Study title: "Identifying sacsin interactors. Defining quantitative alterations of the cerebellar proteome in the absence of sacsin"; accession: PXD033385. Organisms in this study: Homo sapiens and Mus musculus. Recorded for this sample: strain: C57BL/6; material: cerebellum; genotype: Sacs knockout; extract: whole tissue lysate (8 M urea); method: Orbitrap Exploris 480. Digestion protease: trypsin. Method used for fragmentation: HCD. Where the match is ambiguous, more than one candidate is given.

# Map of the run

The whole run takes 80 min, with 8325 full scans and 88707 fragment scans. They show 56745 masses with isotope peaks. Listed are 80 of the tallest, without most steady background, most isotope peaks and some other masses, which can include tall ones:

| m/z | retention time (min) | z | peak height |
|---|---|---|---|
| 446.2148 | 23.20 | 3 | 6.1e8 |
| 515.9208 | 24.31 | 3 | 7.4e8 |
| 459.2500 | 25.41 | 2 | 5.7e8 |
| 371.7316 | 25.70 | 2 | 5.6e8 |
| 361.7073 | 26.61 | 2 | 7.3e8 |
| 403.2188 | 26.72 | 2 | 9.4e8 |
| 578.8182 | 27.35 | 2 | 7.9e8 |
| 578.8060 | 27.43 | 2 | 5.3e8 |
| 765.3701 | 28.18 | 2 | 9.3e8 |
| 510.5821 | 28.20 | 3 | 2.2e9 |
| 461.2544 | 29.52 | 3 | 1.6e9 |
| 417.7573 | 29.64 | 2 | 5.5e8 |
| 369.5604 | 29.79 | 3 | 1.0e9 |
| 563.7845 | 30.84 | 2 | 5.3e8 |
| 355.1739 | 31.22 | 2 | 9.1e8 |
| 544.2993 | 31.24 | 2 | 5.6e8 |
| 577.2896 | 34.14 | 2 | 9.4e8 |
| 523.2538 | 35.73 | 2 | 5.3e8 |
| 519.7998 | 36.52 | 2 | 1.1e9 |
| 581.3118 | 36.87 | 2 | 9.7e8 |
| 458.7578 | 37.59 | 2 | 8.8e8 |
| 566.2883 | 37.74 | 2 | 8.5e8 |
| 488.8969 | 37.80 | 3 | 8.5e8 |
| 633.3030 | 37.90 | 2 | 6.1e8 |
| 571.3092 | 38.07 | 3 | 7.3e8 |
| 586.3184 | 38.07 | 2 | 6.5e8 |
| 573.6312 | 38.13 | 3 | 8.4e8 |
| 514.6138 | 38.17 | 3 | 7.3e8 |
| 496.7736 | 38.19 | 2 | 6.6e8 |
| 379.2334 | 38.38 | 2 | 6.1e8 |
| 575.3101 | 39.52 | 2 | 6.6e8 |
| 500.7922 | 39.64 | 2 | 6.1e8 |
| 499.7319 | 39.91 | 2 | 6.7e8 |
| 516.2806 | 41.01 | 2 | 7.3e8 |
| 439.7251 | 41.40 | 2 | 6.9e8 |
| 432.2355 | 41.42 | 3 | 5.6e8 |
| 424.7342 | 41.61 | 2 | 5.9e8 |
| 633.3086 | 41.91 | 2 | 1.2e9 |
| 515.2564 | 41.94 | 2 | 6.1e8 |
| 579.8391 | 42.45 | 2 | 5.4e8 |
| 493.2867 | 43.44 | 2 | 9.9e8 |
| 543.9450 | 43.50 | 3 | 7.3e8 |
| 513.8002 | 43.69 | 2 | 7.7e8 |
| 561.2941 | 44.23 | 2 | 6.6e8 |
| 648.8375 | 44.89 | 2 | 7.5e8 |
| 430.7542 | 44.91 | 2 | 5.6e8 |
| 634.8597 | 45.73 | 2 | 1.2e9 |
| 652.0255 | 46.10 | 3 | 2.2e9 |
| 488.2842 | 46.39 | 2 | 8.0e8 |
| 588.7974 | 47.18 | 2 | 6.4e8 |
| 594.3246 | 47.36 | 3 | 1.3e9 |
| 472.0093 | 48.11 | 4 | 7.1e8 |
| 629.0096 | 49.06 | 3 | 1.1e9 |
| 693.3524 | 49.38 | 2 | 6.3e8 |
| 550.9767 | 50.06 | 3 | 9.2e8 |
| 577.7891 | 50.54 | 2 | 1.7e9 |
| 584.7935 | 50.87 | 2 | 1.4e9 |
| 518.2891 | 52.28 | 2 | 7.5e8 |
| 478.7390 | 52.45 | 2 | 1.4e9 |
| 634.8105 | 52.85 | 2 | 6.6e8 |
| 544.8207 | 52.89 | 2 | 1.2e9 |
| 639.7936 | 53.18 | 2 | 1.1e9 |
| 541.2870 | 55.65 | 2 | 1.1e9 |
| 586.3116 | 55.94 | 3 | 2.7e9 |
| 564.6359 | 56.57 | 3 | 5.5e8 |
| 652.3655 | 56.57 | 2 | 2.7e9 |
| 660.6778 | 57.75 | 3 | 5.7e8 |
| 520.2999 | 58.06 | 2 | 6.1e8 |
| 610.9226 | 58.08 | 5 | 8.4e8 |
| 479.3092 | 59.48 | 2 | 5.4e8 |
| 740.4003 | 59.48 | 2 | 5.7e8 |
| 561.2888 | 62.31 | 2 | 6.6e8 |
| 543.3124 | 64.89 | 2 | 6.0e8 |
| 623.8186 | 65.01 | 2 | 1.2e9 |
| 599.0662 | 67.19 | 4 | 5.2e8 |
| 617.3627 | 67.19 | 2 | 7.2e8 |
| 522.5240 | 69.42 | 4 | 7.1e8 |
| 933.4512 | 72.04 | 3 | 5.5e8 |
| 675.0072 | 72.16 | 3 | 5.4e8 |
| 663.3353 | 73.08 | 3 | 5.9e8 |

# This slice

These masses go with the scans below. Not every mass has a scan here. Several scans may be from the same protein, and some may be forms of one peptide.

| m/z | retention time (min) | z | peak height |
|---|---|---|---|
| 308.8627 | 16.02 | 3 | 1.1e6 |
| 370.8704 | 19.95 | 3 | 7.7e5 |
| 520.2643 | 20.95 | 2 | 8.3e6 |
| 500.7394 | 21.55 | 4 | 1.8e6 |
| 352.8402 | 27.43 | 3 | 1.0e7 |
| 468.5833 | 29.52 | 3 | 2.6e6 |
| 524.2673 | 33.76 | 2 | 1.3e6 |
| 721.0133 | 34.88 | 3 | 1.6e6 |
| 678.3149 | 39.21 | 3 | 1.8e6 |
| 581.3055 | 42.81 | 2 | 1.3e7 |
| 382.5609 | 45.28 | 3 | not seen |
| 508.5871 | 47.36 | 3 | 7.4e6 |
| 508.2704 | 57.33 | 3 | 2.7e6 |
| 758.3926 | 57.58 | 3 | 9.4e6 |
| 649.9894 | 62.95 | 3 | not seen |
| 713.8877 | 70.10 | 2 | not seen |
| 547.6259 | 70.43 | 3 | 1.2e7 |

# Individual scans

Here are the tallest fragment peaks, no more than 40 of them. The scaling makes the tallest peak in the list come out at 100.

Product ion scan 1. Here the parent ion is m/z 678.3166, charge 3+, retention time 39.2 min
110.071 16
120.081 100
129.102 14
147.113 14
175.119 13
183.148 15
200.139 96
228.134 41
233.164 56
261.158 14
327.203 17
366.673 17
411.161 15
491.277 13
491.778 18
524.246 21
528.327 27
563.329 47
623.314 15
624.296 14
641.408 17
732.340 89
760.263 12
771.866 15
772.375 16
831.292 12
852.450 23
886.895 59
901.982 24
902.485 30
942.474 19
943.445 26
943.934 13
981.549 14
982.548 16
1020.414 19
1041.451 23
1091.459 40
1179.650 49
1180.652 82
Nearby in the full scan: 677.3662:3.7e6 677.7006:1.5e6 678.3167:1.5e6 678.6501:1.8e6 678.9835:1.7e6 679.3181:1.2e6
Peak assignments: 120.081 [immonium F], 732.340 [y6], 886.895 [y15^2+], 233.164 [a2], 1091.459 [b9], 943.445 [y16^2+], 942.474 [y8], 1020.414 [b8], 366.673 [y6^2+], 772.375 [y13^2+ M+1], 771.866 [y13^2+], 147.113 [y1], 261.158 [b2], 129.102 [y1-H2O]
Possible peptides:
1. FLDDEREDAPLPTEEEK [very likely]
Protein: Rap guanine nucleotide exchange factor 4 (Rapgef4, Q9EQZ6)
Probably mixed in: NLVTGDHIPTPQDLPQRK (3+, m/z 677.03): 228.134 [b2], 327.203 [b3], 528.327 [y4], 641.408 [y5], 981.549 [y8], 1179.650 [y10]

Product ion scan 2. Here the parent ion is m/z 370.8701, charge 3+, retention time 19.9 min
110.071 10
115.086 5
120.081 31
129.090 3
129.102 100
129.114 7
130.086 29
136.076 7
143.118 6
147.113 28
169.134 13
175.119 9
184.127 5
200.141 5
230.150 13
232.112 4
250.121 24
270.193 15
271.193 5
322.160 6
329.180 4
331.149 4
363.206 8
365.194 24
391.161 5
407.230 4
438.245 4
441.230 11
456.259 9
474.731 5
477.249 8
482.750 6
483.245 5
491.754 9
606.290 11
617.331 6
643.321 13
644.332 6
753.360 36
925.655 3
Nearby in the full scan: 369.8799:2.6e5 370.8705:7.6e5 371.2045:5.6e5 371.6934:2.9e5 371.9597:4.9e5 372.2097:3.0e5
Peak assignments: 129.102 [y1-H2O], 753.360 [y6], 120.081 [immonium F], 130.086 [y1-NH3], 147.113 [y1], 365.194 [precursor-NH3^3+], 250.121 [y2], 230.150 [b2], 441.230 [y7^2+], 606.290 [y5], 491.754 [y8^2+], 477.249 [y4], 363.206 [y3], 482.750 [b8^2+], 617.331 [b5-NH3], 483.245 [y8-NH3^2+], 391.161 [internal-FEN], 232.112 [y2-H2O]
Possible peptides:
1. KTKFENLCK [near certain]
Protein: Heat shock protein HSP 90-alpha (Hsp90aa1, P07901) (or a close relative)

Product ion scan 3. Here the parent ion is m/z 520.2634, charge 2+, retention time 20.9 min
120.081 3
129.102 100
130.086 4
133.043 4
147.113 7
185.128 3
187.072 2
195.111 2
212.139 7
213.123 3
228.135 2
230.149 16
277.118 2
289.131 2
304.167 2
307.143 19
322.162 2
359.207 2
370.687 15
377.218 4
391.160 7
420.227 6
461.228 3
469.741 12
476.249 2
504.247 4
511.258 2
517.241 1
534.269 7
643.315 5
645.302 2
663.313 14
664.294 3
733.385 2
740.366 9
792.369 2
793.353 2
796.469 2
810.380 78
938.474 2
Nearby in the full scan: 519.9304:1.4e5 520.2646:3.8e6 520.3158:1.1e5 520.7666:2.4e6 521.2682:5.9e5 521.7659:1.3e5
Peak assignments: 129.102 [y1-H2O], 810.380 [y6], 307.143 [y2], 230.149 [b2], 663.313 [y5], 469.741 [y7^2+], 534.269 [y4], 391.160 [internal-FEN], 212.139 [b2-H2O], 147.113 [y1], 420.227 [y3], 133.043 [immonium C(cam)], 377.218 [b3], 130.086 [y1-NH3], 504.247 [internal-FENL], 461.228 [y7-NH3^2+], 120.081 [immonium F], 213.123 [b2-NH3], 277.118 [internal-FE], 289.131 [y2-H2O], 511.258 [precursor-H2O^2+], 792.369 [y6-H2O], 793.353 [y6-NH3], 645.302 [y5-H2O], 938.474 [y7], 359.207 [b3-H2O], 733.385 [b6], 228.135 [internal-NL], 517.241 [y4-NH3]
Possible peptides:
1. TKFENLC[Carbamidomethyl]K [near certain]
Protein: Heat shock protein HSP 90-alpha (Hsp90aa1, P07901) (or a close relative)

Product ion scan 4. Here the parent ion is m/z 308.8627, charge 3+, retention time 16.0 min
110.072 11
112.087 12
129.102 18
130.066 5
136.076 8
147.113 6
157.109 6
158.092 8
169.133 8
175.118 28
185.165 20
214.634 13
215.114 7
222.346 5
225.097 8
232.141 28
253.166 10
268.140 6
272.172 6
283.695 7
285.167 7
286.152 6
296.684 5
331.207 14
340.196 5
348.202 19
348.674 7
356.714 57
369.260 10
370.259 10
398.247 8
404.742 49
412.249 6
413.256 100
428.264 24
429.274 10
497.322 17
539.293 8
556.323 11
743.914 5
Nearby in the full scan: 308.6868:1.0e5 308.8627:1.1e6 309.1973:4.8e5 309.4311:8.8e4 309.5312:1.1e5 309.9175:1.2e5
Peak assignments: 413.256 [y7^2+], 356.714 [y6^2+], 404.742 [y7-NH3^2+], 175.118 [y1], 232.141 [y2], 428.264 [y4], 185.165 [a2], 348.202 [y6-NH3^2+], 497.322 [b4], 331.207 [y3], 214.634 [y4^2+], 112.087 [immonium R-NH3], 556.323 [y5], 369.260 [b3], 158.092 [y1-NH3], 539.293 [y5-NH3], 215.114 [y2-NH3], 285.167 [internal-RQ], 157.109 [y1-H2O]
Possible peptides:
1. VIRQPVGR [near certain]
Protein: Amine oxidase [flavin-containing] A (Maoa, Q64133)

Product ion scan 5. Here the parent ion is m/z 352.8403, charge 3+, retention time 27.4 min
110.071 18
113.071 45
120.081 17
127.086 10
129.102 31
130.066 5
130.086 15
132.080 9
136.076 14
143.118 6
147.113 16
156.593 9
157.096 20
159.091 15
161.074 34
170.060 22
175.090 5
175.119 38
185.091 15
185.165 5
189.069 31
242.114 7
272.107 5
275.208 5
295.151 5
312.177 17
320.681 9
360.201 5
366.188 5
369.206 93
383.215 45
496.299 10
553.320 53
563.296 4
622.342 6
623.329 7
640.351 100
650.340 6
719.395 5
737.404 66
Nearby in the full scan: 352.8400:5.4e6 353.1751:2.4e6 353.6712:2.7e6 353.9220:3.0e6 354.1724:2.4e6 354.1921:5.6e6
Peak assignments: 640.351 [y6], 369.206 [y7^2+], 737.404 [y7], 553.320 [y5], 383.215 [y3], 175.119 [y1], 161.074 [a2], 189.069 [b2], 157.096 [internal-PS-CO], 110.071 [immonium H], 312.177 [y2], 185.091 [internal-PS], 496.299 [y4], 320.681 [y6^2+], 156.593 [y2^2+], 242.114 [internal-PSG], 623.329 [y6-NH3], 622.342 [y6-H2O], 295.151 [y2-NH3], 366.188 [y3-NH3], 360.201 [y7-H2O^2+], 719.395 [y7-H2O], 563.296 [internal-PSGLAH]
Possible peptides:
1. MGMPSGLAHR [near certain]
Protein: Pyrroline-5-carboxylate reductase 3 (Pycr3, Q9DCC4)

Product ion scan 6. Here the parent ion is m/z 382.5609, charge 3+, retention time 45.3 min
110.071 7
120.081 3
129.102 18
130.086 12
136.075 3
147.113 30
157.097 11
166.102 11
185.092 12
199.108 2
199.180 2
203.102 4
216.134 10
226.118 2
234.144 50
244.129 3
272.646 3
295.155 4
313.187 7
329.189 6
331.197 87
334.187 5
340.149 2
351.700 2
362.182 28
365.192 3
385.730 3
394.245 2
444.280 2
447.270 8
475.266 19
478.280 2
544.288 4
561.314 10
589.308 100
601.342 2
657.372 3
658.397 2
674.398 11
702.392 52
Peak assignments: 589.308 [b5], 331.197 [y3], 702.392 [b6], 234.144 [y2], 147.113 [y1], 362.182 [b3], 475.266 [b4], 129.102 [y1-H2O], 130.086 [y1-NH3], 185.092 [internal-PS], 157.097 [y3-H2O^2+], 166.102 [y3^2+], 674.398 [a6], 216.134 [y2-H2O], 561.314 [a5], 447.270 [a4], 110.071 [immonium H], 313.187 [y3-H2O], 334.187 [a3], 295.155 [b5^2+], 365.192 [internal-HIN], 351.700 [b6^2+], 444.280 [y4], 478.280 [internal-LHIN]
Possible peptides:
1. [Glu->pyro-Glu]-ELHINLIPSK [likely]
Protein: Heat shock protein HSP 90-alpha (Hsp90aa1, P07901), if the peptide is right

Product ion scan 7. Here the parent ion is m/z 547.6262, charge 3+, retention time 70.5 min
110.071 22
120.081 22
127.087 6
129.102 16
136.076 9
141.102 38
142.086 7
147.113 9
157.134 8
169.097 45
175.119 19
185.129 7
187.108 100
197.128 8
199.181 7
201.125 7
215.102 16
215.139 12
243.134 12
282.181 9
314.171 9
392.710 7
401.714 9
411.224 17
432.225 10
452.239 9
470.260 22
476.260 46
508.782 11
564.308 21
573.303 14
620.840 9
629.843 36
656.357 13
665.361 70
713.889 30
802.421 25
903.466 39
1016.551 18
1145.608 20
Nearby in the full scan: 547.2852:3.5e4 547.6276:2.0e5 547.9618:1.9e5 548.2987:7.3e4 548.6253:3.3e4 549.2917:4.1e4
Peak assignments: 187.108 [a2], 665.361 [y5], 476.260 [y12^3+], 169.097 [internal-PA], 903.466 [y7], 141.102 [internal-PA-CO], 629.843 [y10^2+], 713.889 [y12^2+], 802.421 [y6], 120.081 [immonium F], 110.071 [immonium H], 564.308 [y4], 175.119 [y1], 1016.551 [y8], 411.224 [internal-PALE], 215.102 [b2], 573.303 [y9^2+], 656.357 [y11-H2O^2+], 243.134 [internal-LE], 215.139 [internal-IT], 508.782 [y8^2+], 282.181 [internal-PAL], 452.239 [y7^2+], 620.840 [y10-H2O^2+], 314.171 [internal-ALE], 401.714 [y6^2+], 157.134 [internal-AL-CO], 197.128 [internal-VP], 392.710 [y6-H2O^2+], 185.129 [internal-AL]
Possible peptides:
1. DVPALEITHTFLER [near certain]
Protein: Amine oxidase [flavin-containing] A (Maoa, Q64133)

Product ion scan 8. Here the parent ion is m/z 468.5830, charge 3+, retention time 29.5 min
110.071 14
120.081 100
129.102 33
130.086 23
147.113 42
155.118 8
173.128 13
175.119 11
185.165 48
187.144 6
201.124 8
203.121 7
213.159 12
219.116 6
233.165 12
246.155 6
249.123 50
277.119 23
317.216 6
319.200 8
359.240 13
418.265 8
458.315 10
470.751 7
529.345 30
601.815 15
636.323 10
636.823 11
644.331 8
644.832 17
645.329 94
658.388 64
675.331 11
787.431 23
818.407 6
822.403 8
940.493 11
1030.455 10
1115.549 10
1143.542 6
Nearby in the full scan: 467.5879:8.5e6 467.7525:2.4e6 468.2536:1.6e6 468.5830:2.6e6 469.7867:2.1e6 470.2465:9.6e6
Peak assignments: 658.388 [y7], 147.113 [y1], 129.102 [y1-H2O], 787.431 [y8], 130.086 [y1-NH3], 317.216 [y3]
Possible peptides:
1. EAVSEVELGGNGLK as its M+2 isotope [likely]
Protein: Microtubule cross-linking factor 2 (MTCL2, O94964, Homo sapiens), if the peptide is right

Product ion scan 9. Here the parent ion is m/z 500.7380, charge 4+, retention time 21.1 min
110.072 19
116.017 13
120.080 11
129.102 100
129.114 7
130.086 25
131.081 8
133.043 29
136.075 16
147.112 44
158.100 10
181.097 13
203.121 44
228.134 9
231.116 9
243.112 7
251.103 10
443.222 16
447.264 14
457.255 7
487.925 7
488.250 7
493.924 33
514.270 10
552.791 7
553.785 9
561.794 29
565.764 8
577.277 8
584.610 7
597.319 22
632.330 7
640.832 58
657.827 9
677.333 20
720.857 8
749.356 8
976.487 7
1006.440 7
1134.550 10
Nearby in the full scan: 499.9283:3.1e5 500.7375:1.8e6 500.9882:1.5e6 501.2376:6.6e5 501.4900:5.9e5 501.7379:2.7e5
Peak assignments: 129.102 [y1-H2O], 640.832 [y11^2+], 203.121 [a2], 147.112 [y1], 133.043 [immonium C(cam)], 561.794 [y9^2+], 130.086 [y1-NH3], 597.319 [y10^2+], 447.264 [y7^2+], 120.080 [immonium F], 228.134 [internal-VQ], 231.116 [b2], 749.356 [y13^2+], 720.857 [y12^2+], 632.330 [y11-NH3^2+], 552.791 [y9-H2O^2+], 129.114 [immonium R]
Possible peptides:
1. MVQSGGC[Carbamidomethyl]SANDSREVFKK [very likely]
Protein: Calcium-dependent secretion activator 1 (Cadps, Q80TJ1)

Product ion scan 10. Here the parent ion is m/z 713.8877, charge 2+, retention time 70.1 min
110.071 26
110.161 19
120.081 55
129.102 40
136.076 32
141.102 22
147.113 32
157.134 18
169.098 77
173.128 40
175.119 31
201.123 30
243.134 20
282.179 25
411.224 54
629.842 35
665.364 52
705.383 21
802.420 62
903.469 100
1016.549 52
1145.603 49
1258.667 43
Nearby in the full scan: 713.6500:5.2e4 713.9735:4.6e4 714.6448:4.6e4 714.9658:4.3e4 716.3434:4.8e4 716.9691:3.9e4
Compared with scan 7, the neutral mass is about 214.10 Da lighter. Recurring here: scan 7's y1, y5, y6, y7, y8 and y10^2+.
Peak assignments: 903.469 [y7], 169.098 [b2], 802.420 [y6], 120.081 [immonium F], 411.224 [b4], 1016.549 [y8], 665.364 [y5], 1145.603 [y9], 1258.667 [y10], 629.842 [y10^2+], 175.119 [y1], 110.071 [immonium H], 282.179 [b3], 141.102 [a2], 705.383 [precursor-NH3^2+], 243.134 [internal-LE]
Possible peptides:
1. PALEITHTFLER [near certain]
Protein: Amine oxidase [flavin-containing] A (Maoa, Q64133)

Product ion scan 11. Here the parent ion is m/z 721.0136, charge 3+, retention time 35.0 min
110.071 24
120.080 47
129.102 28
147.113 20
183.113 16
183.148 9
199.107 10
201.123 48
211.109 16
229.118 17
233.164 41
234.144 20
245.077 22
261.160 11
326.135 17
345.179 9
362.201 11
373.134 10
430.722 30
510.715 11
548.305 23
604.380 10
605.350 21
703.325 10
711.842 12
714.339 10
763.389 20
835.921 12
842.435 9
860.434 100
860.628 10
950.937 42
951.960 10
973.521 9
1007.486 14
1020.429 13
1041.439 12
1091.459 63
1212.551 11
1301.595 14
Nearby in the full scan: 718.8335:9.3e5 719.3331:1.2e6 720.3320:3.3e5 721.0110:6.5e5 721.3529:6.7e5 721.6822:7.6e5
Compared with scan 1, the neutral mass is about 128.09 Da heavier. The peaks in common include that scan's b2, b8, b9 and y1. Moved by the same mass, divided by the ion's charge: that scan's y6 to 860.434 (y7 here), y6^2+ to 430.722 (y7^2+ here), y13^2+ to 835.921 (y14^2+ here), y15^2+ to 950.937 (y16^2+ here), y16^2+ to 1007.486 (y17^2+ here).
Peak assignments: 860.434 [y7], 1091.459 [b9], 201.123 [internal-LD-CO], 120.080 [immonium F], 950.937 [y16^2+], 233.164 [a2], 430.722 [y7^2+], 129.102 [y1-H2O], 245.077 [internal-DE], 763.389 [y6], 147.113 [y1], 229.118 [internal-LD], 1301.595 [b11], 1007.486 [y17^2+], 1020.429 [b8], 835.921 [y14^2+], 261.160 [b2], 510.715 [b8^2+], 199.107 [internal-PT], 842.435 [y7-H2O], 973.521 [y8]
Possible peptides:
1. FLDDEREDAPLPTEEEKK [near certain]
Protein: Rap guanine nucleotide exchange factor 4 (Rapgef4, Q9EQZ6)

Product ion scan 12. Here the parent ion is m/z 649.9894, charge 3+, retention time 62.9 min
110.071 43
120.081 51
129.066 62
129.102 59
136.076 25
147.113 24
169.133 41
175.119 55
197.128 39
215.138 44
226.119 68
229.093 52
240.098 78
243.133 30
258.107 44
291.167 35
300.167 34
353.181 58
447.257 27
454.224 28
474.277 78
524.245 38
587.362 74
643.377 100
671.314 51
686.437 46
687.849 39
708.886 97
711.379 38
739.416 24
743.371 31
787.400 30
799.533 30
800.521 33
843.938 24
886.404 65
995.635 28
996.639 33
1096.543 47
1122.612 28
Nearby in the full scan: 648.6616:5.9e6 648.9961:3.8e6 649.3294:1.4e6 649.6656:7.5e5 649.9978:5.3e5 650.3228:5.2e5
Peak assignments: 886.404 [y7], 175.119 [y1], 229.093 [b3], 120.081 [immonium F], 671.314 [y5], 1096.543 [y9], 524.245 [y4], 136.076 [immonium Y]
Possible peptides:
1. GGNVPQLDAPISQFYADR [very likely]
Protein: a variant or close relative of Calcium-dependent secretion activator 1 (Cadps, Q80TJ1)

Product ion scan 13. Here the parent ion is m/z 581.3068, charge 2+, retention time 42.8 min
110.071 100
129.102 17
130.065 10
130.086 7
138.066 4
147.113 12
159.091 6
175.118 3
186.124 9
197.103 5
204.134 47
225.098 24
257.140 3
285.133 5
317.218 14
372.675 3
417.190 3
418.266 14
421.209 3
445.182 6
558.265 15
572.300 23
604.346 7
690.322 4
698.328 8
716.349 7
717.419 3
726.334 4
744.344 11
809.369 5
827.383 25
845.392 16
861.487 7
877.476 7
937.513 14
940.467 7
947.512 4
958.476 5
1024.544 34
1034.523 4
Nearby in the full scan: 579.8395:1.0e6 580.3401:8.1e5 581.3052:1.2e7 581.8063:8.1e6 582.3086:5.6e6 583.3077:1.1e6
Peak assignments: 110.071 [immonium H], 204.134 [y2], 1024.544 [y9], 827.383 [b7-H2O], 225.098 [b2], 572.300 [precursor-H2O^2+], 129.102 [y1-H2O], 845.392 [b7], 558.265 [b5], 937.513 [y8], 317.218 [y3], 418.266 [y4], 147.113 [y1], 744.344 [b6], 186.124 [y2-H2O], 716.349 [a6], 940.467 [b8-H2O], 130.086 [y1-NH3], 604.346 [y5], 445.182 [b4], 159.091 [immonium W], 197.103 [a2], 958.476 [b8], 726.334 [b6-H2O], 421.209 [internal-SGYL], 372.675 [b6^2+], 417.190 [a4]
Possible peptides:
1. HSGYLWTIGK [near certain]
Protein: Calcium-dependent secretion activator 1 (Cadps, Q80TJ1)

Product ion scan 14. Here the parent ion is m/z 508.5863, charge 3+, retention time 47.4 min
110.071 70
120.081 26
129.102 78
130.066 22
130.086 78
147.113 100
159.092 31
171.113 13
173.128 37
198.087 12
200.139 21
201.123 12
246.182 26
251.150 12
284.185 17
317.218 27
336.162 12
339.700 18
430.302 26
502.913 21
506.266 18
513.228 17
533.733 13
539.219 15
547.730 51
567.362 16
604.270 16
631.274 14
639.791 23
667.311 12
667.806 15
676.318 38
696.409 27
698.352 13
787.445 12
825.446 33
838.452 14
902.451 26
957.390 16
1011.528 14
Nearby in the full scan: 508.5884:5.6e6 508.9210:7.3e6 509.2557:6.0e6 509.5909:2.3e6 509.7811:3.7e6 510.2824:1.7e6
Peak assignments: 147.113 [y1], 129.102 [y1-H2O], 130.086 [y1-NH3], 110.071 [immonium H], 547.730 [b9^2+], 173.128 [a2], 825.446 [y7], 159.092 [immonium W], 696.409 [y6], 317.218 [y3], 246.182 [y2], 430.302 [y4], 639.791 [b11^2+], 502.913 [precursor-NH3^3+], 506.266 [y8^2+], 339.700 [y6-H2O^2+], 284.185 [y5^2+], 513.228 [b5], 604.270 [b10^2+], 567.362 [y5], 957.390 [b8], 539.219 [b9-NH3^2+], 1011.528 [y8], 631.274 [b11-NH3^2+], 171.113 [internal-AV], 198.087 [internal-T[Dehydrated]N], 201.123 [b2], 251.150 [internal-HL]
Possible peptides:
1. SLT[Dehydrated]NDWEEHLAVK [toss-up]
2. SLTND[Dehydrated]WEEHLAVK [long shot]
Protein: Heat shock protein HSP 90-alpha (Hsp90aa1, P07901)

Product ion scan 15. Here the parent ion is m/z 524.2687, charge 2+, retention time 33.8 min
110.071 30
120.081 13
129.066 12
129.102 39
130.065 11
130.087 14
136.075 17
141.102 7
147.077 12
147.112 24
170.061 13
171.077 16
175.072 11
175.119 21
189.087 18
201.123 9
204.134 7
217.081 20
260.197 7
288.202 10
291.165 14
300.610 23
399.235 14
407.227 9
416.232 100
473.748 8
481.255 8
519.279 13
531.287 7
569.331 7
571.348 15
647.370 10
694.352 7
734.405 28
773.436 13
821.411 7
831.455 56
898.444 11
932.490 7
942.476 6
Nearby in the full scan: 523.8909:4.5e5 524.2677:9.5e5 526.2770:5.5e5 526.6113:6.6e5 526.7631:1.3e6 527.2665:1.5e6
Peak assignments: 416.232 [y8^2+], 831.455 [y8], 129.102 [y1-H2O], 734.405 [y7], 147.112 [y1], 217.081 [b2], 189.087 [a2], 130.087 [y1-NH3], 291.165 [y3], 519.279 [y5], 647.370 [y6], 407.227 [y8-H2O^2+], 473.748 [y9^2+], 204.134 [y2]
Possible peptides:
1. TDPSKLDSGK [near certain]
Protein: Heat shock protein HSP 90-alpha (Hsp90aa1, P07901) (or a close relative)

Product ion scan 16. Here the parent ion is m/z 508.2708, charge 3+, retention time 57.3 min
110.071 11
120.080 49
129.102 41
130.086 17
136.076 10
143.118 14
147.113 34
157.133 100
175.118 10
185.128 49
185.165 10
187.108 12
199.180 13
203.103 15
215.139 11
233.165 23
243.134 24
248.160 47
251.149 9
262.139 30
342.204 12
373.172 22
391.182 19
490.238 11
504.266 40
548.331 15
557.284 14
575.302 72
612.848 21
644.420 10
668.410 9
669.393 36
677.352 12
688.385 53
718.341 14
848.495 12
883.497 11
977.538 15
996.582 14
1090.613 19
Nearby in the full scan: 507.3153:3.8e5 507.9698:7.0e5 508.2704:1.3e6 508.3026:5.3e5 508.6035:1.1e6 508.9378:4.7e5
Peak assignments: 157.133 [internal-LA-CO], 575.302 [y5], 688.385 [y6], 185.128 [internal-LA], 120.080 [immonium F], 129.102 [y1-H2O], 504.266 [y4], 147.113 [y1], 262.139 [y2], 243.134 [internal-LE], 233.165 [a2], 373.172 [y3-H2O], 391.182 [y3], 130.086 [y1-NH3], 718.341 [b7-H2O], 215.139 [internal-LE-CO]
Possible peptides:
1. LFTESTGVLALEDK [very likely]
Protein: Calcium-dependent secretion activator 1 (Cadps, Q80TJ1) (or a close relative)

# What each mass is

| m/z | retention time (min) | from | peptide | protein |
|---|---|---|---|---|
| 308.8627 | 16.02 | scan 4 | VIRQPVGR | Maoa |
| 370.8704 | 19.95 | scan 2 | KTKFENLCK | Hsp90aa1 (or a close relative) |
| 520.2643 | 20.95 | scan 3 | TKFENLC[Carbamidomethyl]K | Hsp90aa1 (or a close relative) |
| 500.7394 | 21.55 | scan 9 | MVQSGGC[Carbamidomethyl]SANDSREVFKK | Cadps |
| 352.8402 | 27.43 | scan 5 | MGMPSGLAHR | Pycr3 |
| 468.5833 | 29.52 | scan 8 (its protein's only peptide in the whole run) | EAVSEVELGGNGLK as its M+2 isotope (uncertain) | MTCL2, if the peptide is right (rests on one peptide) |
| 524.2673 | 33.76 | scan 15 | TDPSKLDSGK | Hsp90aa1 (or a close relative) |
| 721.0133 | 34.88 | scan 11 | FLDDEREDAPLPTEEEKK | Rapgef4 |
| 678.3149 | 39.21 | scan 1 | FLDDEREDAPLPTEEEK | Rapgef4 |
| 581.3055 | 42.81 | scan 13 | HSGYLWTIGK | Cadps |
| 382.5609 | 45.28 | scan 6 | [Glu->pyro-Glu]-ELHINLIPSK (uncertain) | Hsp90aa1, if the peptide is right |
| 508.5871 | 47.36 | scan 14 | SLT[Dehydrated]NDWEEHLAVK (site uncertain) | Hsp90aa1 |
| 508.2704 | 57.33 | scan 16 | LFTESTGVLALEDK | Cadps (or a close relative) |
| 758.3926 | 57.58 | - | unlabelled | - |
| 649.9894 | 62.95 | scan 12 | GGNVPQLDAPISQFYADR | a variant or close relative of Cadps |
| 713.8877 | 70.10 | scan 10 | PALEITHTFLER | Maoa |
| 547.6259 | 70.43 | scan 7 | DVPALEITHTFLER | Maoa |

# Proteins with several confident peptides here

- Scans 1 and 11: 2 peptides of Rap guanine nucleotide exchange factor 4 (Rapgef4, Q9EQZ6). These scans cover residues 289-306 of its 1011 residues.
- Scans 2, 3, 14 and 15: 4 peptides of Heat shock protein HSP 90-alpha (Hsp90aa1, P07901). These scans cover residues 65-74, 316-328 and 566-574 of its 733 residues. 3 of the peptides could also come from a close relative. Scan 6 may belong here too.
- Scans 4, 7 and 10: 3 peptides of Amine oxidase [flavin-containing] A (Maoa, Q64133). These scans cover residues 422-429 and 480-493 of its 526 residues.
- Scans 9, 12, 13 and 16: 4 peptides of Calcium-dependent secretion activator 1 (Cadps, Q80TJ1) or of its close relatives.